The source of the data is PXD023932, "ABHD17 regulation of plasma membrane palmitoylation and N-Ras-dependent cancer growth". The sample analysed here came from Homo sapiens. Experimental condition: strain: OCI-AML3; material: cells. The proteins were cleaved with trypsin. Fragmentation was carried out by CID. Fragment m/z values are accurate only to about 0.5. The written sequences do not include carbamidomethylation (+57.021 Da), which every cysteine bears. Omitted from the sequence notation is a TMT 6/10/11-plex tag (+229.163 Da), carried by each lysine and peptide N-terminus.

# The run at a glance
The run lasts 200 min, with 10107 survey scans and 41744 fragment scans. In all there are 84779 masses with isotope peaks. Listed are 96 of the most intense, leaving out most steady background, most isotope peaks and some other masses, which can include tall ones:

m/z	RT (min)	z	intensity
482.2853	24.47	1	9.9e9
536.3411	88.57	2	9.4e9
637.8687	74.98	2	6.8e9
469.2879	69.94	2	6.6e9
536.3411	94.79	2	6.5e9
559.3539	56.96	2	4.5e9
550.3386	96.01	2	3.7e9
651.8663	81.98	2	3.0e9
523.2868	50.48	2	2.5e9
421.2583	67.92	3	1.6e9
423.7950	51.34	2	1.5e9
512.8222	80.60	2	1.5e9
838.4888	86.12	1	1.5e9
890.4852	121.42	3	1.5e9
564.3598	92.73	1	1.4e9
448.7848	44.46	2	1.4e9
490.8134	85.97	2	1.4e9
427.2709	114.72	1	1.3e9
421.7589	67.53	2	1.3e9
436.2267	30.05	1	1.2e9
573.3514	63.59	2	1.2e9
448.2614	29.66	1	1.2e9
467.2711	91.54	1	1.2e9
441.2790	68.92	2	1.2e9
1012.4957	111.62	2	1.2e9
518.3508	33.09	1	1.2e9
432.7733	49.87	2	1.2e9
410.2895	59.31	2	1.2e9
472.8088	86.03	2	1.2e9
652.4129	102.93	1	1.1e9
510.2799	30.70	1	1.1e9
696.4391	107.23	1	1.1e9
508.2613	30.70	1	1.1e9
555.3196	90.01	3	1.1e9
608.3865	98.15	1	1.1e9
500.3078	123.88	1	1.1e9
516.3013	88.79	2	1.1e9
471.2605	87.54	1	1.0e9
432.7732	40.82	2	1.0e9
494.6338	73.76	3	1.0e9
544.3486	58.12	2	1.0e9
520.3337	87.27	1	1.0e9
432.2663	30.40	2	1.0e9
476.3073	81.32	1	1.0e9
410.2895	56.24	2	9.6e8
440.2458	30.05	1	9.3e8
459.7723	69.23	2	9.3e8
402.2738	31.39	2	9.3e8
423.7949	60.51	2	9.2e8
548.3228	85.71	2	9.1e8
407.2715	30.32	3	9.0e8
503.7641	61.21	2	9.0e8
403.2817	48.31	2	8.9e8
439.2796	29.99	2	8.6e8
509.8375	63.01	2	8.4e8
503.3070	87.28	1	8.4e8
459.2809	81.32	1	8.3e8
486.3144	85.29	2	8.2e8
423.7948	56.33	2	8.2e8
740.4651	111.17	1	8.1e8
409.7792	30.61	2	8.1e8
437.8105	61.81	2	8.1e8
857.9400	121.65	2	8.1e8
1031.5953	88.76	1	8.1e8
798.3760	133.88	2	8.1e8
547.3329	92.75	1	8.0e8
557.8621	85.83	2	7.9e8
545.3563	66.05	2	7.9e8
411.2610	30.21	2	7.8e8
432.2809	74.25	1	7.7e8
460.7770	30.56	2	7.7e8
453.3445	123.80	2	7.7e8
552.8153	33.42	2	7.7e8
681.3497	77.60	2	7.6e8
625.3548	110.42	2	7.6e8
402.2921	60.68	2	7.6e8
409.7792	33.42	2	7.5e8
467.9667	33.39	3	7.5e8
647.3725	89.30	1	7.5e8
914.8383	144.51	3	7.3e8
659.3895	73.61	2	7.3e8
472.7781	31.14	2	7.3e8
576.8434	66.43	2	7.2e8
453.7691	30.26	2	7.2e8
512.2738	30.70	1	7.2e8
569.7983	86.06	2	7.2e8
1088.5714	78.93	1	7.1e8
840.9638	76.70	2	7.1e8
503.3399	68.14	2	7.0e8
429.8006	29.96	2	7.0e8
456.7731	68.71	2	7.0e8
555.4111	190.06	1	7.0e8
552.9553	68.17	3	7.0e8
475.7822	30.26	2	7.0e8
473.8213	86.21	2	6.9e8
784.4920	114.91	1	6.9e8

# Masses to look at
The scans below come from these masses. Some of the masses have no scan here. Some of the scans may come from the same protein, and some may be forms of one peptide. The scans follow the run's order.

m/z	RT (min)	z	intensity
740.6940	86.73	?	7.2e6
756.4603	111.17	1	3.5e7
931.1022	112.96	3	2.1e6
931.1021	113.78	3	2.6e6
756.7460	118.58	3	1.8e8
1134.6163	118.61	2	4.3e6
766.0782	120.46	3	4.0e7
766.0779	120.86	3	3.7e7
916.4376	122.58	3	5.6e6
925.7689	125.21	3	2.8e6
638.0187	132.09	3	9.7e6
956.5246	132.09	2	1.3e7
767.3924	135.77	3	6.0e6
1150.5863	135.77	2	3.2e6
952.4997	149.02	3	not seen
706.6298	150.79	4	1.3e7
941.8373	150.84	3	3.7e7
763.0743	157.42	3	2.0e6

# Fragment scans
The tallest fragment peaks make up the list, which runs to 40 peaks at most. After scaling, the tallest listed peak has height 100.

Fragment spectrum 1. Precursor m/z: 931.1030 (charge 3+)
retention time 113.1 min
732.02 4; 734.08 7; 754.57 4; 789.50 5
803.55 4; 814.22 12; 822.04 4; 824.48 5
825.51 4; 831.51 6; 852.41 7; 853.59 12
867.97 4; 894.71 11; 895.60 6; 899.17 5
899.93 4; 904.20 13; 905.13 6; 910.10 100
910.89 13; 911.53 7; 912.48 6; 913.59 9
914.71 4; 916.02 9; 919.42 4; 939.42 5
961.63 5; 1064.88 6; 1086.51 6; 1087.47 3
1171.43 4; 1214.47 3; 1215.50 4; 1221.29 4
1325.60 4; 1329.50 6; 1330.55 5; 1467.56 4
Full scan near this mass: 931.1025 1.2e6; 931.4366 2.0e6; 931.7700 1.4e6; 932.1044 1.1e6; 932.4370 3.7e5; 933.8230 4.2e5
Fragment matches:
852.41 y8
939.42 y9
1086.51 y10
1214.47 y11
1329.50 y12
734.08 y13^2
1325.60 b10
732.02 b11^2
789.50 b12^2
853.59 b13^2
1087.47 y10 13C
1330.55 y12 13C
Leading candidate: AM[Oxidation]TDTFTLQAHDQFSPFSSS[Formyl]SGR, speculative, 10%; or AM[Oxidation]TDTFTLQAHDQFSPFS[Formyl]SSSGR, speculative, 10%; or AM[Oxidation]TDTFTLQAHDQFSPFSS[Formyl]SSGR, speculative, 10%; or AM[Oxidation]TDTFTLQAHDQFSPFSSSS[Formyl]GR, speculative, 10%

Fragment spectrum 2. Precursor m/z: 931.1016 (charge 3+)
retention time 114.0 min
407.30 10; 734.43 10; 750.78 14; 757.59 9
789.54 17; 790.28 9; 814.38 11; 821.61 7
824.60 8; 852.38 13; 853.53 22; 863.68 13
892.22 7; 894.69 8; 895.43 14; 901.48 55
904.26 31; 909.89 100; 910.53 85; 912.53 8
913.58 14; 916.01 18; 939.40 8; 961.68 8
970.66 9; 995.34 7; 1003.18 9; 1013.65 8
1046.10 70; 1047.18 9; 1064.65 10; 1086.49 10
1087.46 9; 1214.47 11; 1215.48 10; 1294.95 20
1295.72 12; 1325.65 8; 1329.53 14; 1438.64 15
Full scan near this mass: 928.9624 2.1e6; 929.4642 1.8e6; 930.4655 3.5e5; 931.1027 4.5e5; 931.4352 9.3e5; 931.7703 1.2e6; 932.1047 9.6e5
Fragment matches:
852.38 y8
939.40 y9
1086.49 y10
1214.47 y11
1329.53 y12
1064.65 y19^2
912.53 b6
1013.65 b7
1325.65 b10
789.54 b12^2
853.53 b13^2
970.66 b15^2
995.34 b7-H2O
961.68 b15-H2O^2
1215.48 y11 13C
Leading candidate: AM[Oxidation]TDTFTLQAHDQFSPFS[Formyl]SSSGR, speculative, 10%; or AM[Oxidation]TDTFTLQAHDQFSPFSS[Formyl]SSGR, speculative, 10%; or AM[Oxidation]TDTFTLQAHDQFSPFSSS[Formyl]SGR, speculative, 10%; or AM[Oxidation]TDTFTLQAHDQFSPFSSSS[Formyl]GR, speculative, 10%

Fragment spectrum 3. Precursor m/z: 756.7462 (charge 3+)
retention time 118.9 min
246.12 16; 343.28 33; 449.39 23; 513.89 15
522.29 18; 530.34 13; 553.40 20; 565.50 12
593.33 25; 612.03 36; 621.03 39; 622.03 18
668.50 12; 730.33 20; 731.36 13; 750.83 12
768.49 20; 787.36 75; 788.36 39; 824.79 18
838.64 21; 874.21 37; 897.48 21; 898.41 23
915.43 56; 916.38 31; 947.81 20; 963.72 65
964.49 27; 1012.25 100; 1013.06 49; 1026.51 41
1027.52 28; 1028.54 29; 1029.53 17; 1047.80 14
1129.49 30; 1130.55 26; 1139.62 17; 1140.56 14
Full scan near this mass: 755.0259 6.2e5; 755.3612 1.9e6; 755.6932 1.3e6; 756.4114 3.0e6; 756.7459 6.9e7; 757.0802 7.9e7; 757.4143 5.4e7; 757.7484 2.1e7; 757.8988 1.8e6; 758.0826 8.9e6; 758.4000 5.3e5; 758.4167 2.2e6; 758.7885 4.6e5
Fragment matches:
246.12 y2
522.29 y4
593.33 y5
730.33 y6
787.36 y7
915.43 y8
1028.54 y9
1129.49 y10
565.50 y10^2
963.72 y17^2
343.28 b1
553.40 b3
768.49 b5
897.48 b6
1026.51 b7
1139.62 b8
621.03 b9^2
838.64 b13^2
874.21 b14^2
947.81 b15^2
1012.25 b16^2
1047.80 b17^2
898.41 y8-NH3
612.03 b9-H2O^2
668.50 b10-H2O^2
449.39 b6^2 or y8-H2O^2
788.36 y7 13C
916.38 y8 13C
1027.52 b7 13C
1029.53 y9 13C
1130.55 y10 13C
1140.56 b8 13C
Leading candidate: IPLSQEEITLQGHAFEAR, firm, 99%

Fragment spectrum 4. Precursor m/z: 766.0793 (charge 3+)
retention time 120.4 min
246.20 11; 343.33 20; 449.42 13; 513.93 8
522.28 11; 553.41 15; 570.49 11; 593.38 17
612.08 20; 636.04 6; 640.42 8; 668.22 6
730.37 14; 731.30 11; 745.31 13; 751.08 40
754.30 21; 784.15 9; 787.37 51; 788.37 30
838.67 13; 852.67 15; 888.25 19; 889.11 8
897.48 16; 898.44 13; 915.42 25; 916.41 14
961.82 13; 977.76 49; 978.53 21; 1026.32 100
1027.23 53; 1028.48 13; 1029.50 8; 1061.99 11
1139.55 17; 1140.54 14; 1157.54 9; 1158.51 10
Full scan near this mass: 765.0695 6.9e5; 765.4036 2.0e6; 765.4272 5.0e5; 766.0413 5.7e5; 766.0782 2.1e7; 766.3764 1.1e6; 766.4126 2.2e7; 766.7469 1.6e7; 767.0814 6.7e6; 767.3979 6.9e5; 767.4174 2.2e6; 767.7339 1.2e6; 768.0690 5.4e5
Compared with scan 3, this peptide measures about 28.00 Da heavier. Recurring here: scan 3's b3, b6, y2, y4, y5, y6, y7 and y8. Shifted by that mass, divided by the ion's charge: scan 3's b13^2 to 852.67, b14^2 to 888.25, b15^2 to 961.82, b16^2 to 1026.32, b17^2 to 1061.99.
Fragment matches:
246.20 y2
522.28 y4
593.38 y5
730.37 y6
787.37 y7
915.42 y8
1157.54 y10
636.04 y11^2
977.76 y17^2
343.33 b1
553.41 b3
640.42 b4
897.48 b6
513.93 b7^2
784.15 b12^2
852.67 b13^2
888.25 b14^2
961.82 b15^2
1026.32 b16^2
1061.99 b17^2
449.42 b6^2 or y8-H2O^2
570.49 y10-H2O^2 or b8^2
1139.55 b8 or y10-H2O
788.37 y7 13C
916.41 y8 13C
Leading candidate: IPLSQEEIT[Formyl]LQGHAFEAR, good, 90%

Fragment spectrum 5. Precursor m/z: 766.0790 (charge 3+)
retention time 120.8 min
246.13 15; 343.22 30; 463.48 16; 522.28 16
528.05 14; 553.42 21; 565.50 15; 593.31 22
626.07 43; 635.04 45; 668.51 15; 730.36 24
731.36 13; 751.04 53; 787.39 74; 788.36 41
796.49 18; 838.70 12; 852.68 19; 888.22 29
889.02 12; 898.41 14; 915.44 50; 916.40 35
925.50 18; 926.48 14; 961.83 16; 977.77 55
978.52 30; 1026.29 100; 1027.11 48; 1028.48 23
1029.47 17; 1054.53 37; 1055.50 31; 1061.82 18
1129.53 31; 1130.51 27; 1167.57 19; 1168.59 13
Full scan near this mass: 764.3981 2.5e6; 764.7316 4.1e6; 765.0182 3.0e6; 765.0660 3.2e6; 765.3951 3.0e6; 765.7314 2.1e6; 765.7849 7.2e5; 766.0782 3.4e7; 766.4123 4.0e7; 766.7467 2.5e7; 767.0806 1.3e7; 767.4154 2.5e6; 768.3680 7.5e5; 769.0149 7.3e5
The same precursor as scan 4 and at about the same time. A modification may sit on another residue here, which would move the fragments between the two sites. Recurring here: that scan's b17^2, y2, y4, y5, y6, y7, y8 and y17^2.
Fragment matches:
246.13 y2
522.28 y4
593.31 y5
730.36 y6
787.39 y7
915.44 y8
1028.48 y9
1129.53 y10
565.50 y10^2
751.04 y13^2
977.77 y17^2
343.22 b1
553.42 b3
668.51 b4
796.49 b5
925.50 b6
463.48 b6^2
1054.53 b7
1167.57 b8
635.04 b9^2
852.68 b13^2
888.22 b14^2
961.83 b15^2
1026.29 b16^2
1061.82 b17^2
898.41 y8-NH3
626.07 b9-H2O^2
731.36 y6 13C
788.36 y7 13C
916.40 y8 13C
1029.47 y9 13C
1055.50 b7 13C
1130.51 y10 13C
1168.59 b8 13C
Leading candidate: IPLS[Formyl]QEEITLQGHAFEAR, good, 90%

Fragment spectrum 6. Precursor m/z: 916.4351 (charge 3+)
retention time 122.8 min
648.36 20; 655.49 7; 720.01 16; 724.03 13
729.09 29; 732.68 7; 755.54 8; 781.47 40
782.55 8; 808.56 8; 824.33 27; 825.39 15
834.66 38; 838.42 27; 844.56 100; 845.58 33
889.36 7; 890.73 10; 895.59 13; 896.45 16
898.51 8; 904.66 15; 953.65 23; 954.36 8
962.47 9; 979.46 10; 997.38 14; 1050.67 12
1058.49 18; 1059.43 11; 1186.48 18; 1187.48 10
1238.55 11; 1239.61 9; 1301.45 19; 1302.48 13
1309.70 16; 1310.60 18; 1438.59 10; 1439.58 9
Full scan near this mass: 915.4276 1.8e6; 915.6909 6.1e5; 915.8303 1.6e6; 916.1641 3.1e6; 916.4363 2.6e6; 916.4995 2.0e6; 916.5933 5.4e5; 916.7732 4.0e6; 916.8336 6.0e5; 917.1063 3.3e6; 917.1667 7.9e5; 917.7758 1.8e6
Fragment matches:
824.33 y8
1058.49 y10
1186.48 y11
1301.45 y12
1438.59 y13
720.01 y13^2
755.54 y14^2
1050.67 y19^2
648.36 b4
896.45 b6
997.38 b7
1238.55 b9
1309.70 b10
655.49 b10^2
724.03 b11^2
781.47 b12^2
962.47 b15^2
979.46 b7-H2O
953.65 b15-H2O^2
825.39 y8 13C
1059.43 y10 13C
1187.48 y11 13C
1239.61 b9 13C
1302.48 y12 13C
1439.58 y13 13C
Leading candidate: AMTDTFTLQAHDQFSPFSSSSGR, good, 90%

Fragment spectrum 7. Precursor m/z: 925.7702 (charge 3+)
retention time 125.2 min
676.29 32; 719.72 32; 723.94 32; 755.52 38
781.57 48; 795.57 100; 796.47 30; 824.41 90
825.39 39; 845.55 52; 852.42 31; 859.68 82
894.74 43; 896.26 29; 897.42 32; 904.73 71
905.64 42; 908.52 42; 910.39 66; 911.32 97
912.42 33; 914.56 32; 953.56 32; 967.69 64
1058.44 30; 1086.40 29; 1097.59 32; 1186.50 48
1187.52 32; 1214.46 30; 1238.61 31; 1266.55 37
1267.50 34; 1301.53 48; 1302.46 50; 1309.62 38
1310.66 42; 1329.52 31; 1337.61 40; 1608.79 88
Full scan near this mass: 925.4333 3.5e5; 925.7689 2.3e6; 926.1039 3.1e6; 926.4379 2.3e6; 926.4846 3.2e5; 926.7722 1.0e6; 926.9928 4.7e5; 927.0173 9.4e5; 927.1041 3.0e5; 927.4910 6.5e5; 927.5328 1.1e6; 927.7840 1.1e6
Fragment matches:
824.41 y8
911.32 y9
1058.44 y10
1186.50 y11
1301.53 y12
719.72 y13^2
755.52 y14^2
676.29 b4
1266.55 b9
1337.61 b10
795.57 b12^2
859.68 b13^2
896.26 a6
825.39 y8 13C
912.42 y9 13C
1187.52 y11 13C
1267.50 b9 13C
Leading candidate: AMT[Formyl]DTFTLQAHDQFSPFSSSSGR, speculative, 20%; or AMTDTFT[Formyl]LQAHDQFSPFSSSSGR, speculative, 10%

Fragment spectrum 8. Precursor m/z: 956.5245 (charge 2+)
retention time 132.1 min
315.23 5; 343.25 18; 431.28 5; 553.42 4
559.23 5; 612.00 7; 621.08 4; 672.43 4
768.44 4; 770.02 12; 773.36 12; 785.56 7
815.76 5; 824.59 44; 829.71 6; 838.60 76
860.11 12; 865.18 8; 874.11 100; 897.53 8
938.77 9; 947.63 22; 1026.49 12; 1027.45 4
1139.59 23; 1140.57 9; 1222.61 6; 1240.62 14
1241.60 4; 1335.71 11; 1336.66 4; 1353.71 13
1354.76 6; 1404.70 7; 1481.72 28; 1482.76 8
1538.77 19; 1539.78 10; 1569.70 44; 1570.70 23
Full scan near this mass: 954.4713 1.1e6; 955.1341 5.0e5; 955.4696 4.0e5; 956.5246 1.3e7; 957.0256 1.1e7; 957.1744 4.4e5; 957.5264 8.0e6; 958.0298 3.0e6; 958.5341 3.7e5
Relative to scan 3, this peptide measures about 356.18 Da lighter. Shared peaks include that scan's b1, b3, b5, b6, b7, b8, b13^2 and b14^2. Shifted by that mass, divided by the ion's charge: scan 3's y7 to 431.28 (y4 here), y8 to 559.23 (y5 here), y9 to 672.43 (y6 here), y10 to 773.36 (y7 here), y17^2 to 785.56 (y14^2 here).
Fragment matches:
431.28 y4
559.23 y5
672.43 y6
773.36 y7
1569.70 y14
785.56 y14^2
343.25 b1
553.42 b3
768.44 b5
897.53 b6
1026.49 b7
1139.59 b8
1240.62 b9
1353.71 b10
1481.72 b11
1538.77 b12
838.60 b13^2
874.11 b14^2
1222.61 b9-H2O
1335.71 b10-H2O
315.23 a1
947.63 parent-H2O^2
1027.45 b7 13C
1140.57 b8 13C
1241.60 b9 13C
1354.76 b10 13C
1482.76 b11 13C
1539.78 b12 13C
1570.70 y14 13C
Leading candidate: IPLSQEEITLQGHAF, firm, 99%

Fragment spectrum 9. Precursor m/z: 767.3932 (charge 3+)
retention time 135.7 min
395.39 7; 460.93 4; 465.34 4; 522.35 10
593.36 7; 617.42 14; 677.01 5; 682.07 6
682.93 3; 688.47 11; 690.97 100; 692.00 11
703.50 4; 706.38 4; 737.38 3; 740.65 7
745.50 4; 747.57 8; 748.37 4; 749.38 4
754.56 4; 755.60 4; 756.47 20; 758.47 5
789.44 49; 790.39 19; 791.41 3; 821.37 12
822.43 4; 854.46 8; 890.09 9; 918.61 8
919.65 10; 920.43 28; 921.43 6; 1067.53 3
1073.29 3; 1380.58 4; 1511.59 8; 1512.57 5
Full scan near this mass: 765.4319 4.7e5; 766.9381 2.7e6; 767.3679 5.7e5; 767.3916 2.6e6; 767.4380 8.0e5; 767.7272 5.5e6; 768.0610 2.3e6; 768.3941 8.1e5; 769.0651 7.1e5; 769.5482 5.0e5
Fragment matches:
465.34 y4
522.35 y5
593.36 y6
789.44 y8
395.39 y8^2
920.43 y9
460.93 y9^2
1067.53 y10
740.65 y14^2
706.38 b4
821.37 b5
617.42 b9^2
1380.58 b10
690.97 b10^2
1511.59 b11
756.47 b11^2
854.46 b13^2
890.09 b14^2
1073.29 b18^2
688.47 b4-H2O
918.61 b15^2 or b6
790.39 y8 13C
822.43 b5 13C
921.43 y9 13C
1512.57 b11 13C
Leading candidate: IYAEDPSNNFMPVAGPLVH, firm, 99%

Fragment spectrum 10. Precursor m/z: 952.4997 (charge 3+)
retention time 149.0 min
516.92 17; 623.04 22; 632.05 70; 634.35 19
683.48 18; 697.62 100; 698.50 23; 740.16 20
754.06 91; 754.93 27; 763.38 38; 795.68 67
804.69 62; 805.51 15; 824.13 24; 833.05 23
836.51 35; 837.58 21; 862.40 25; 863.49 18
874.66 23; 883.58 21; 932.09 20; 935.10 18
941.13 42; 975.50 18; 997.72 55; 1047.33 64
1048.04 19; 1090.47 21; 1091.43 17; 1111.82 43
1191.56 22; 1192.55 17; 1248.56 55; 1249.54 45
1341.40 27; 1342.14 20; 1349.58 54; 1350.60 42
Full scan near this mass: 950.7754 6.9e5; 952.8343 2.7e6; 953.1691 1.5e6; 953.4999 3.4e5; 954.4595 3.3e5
Fragment matches:
634.35 y4
763.38 y5
862.40 y6
975.50 y7
1090.47 y8
1191.56 y9
1248.56 y10
1349.58 y11
836.51 b5
516.92 b7^2
632.05 b9^2
697.62 b10^2
754.06 b11^2
804.69 b12^2
833.05 b13^2
883.58 b14^2
941.13 b15^2
997.72 b16^2
1047.33 b17^2
1111.82 b18^2
1341.40 b21^2
824.13 b13-H2O^2
874.66 b14-H2O^2
932.09 b15-H2O^2
795.68 y20^3 or b12-H2O^2
837.58 b5 13C
863.49 y6 13C
1091.43 y8 13C
1192.55 y9 13C
1249.54 y10 13C
1350.60 y11 13C
Leading candidate: LQVEHPVTEMITGTDLVEW[Dioxidation]QLR, good, 85%

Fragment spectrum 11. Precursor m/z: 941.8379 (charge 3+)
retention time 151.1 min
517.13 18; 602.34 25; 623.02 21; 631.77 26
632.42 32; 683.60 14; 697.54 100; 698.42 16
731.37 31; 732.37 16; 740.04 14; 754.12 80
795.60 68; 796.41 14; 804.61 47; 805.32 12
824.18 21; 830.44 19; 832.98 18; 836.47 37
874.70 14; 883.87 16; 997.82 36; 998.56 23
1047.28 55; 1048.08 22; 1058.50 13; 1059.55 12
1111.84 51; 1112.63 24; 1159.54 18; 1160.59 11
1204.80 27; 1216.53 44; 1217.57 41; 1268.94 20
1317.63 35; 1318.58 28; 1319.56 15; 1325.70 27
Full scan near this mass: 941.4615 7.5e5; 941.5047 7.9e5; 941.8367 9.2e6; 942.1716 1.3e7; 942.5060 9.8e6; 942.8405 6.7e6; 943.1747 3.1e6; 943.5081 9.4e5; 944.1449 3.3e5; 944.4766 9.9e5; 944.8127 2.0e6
Against scan 10, this peptide measures about 31.99 Da lighter. Shared peaks include that scan's b9^2, b10^2, b11^2, b12^2, b13^2, b16^2, b17^2 and b18^2. Shifted by that mass: scan 10's y4 to 602.34, y5 to 731.37, y6 to 830.44, y8 to 1058.50, y9 to 1159.54.
Fragment matches:
602.34 y4
731.37 y5
830.44 y6
1058.50 y8
1159.54 y9
1216.53 y10
1317.63 y11
836.47 b5
517.13 b7^2
631.77 b9^2
697.54 b10^2
754.12 b11^2
804.61 b12^2
832.98 b13^2
997.82 b16^2
1047.28 b17^2
1111.84 b18^2
1204.80 b19^2
1268.94 b20^2
795.60 b12-H2O^2
824.18 b13-H2O^2
874.70 b14-H2O^2
732.37 y5 13C
1160.59 y9 13C
1217.57 y10 13C
1318.58 y11 13C
Leading candidate: LQVEHPVTEMITGTDLVEWQLR, firm, 99%

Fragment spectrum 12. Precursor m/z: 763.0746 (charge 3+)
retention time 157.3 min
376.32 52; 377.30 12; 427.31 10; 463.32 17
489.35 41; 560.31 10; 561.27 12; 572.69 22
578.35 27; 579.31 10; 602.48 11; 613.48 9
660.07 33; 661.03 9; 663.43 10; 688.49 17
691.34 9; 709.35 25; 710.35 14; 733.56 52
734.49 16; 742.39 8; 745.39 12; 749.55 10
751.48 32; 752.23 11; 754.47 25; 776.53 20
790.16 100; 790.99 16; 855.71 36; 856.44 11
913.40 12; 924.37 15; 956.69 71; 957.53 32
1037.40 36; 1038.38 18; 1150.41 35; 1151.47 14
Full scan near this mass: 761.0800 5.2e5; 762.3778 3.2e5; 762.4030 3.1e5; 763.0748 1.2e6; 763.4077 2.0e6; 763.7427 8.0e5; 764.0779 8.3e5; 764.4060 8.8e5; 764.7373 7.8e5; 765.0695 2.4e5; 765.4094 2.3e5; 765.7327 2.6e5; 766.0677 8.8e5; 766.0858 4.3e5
Fragment matches:
376.32 y1
463.32 y2
578.35 y3
709.35 y4
776.53 b5
660.07 b11^2
733.56 b12^2
790.16 b13^2
855.71 b14^2
913.40 b15^2
956.69 b16^2
560.31 y3-H2O
561.27 y3-NH3
691.34 y4-H2O
377.30 y1 13C
579.31 y3 13C
710.35 y4 13C
Leading candidate: AVNYVGAGT[Formyl]VEFIMDSK, speculative, 35%

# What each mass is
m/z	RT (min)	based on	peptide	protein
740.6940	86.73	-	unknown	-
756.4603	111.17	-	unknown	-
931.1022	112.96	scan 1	AM[Oxidation]TDTFTLQAHDQFSPFSSS[Formyl]SGR (only a guess)	MCCC1, if the peptide is right
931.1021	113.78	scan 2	AM[Oxidation]TDTFTLQAHDQFSPFS[Formyl]SSSGR (only a guess)	MCCC1, if the peptide is right
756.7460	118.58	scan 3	IPLSQEEITLQGHAFEAR	MCCC1
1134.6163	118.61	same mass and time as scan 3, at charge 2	IPLSQEEITLQGHAFEAR	MCCC1
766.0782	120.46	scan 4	IPLSQEEIT[Formyl]LQGHAFEAR	MCCC1
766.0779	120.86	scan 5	IPLS[Formyl]QEEITLQGHAFEAR	MCCC1
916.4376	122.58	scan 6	AMTDTFTLQAHDQFSPFSSSSGR	MCCC1
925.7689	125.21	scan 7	AMT[Formyl]DTFTLQAHDQFSPFSSSSGR (only a guess)	MCCC1, if the peptide is right
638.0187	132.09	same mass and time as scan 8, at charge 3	IPLSQEEITLQGHAF	MCCC1
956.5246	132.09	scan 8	IPLSQEEITLQGHAF	MCCC1
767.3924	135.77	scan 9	IYAEDPSNNFMPVAGPLVH	MCCC1
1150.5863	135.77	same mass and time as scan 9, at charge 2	IYAEDPSNNFMPVAGPLVH	MCCC1
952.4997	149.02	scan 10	LQVEHPVTEMITGTDLVEW[Dioxidation]QLR	MCCC1
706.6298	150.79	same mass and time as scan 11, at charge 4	LQVEHPVTEMITGTDLVEWQLR	MCCC1
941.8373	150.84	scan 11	LQVEHPVTEMITGTDLVEWQLR	MCCC1
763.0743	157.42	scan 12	AVNYVGAGT[Formyl]VEFIMDSK (only a guess)	MCCC1, if the peptide is right

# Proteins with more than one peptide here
- Scans 3, 4, 5, 6, 8, 9, 10 and 11: 5 peptides of Methylcrotonoyl-CoA carboxylase subunit alpha, mitochondrial (MCCC1, Q96RQ3). These scans cover residues 340-361, 368-404 and 521-543 of its 725 residues. Scans 1, 2, 7 and 12 may belong here too.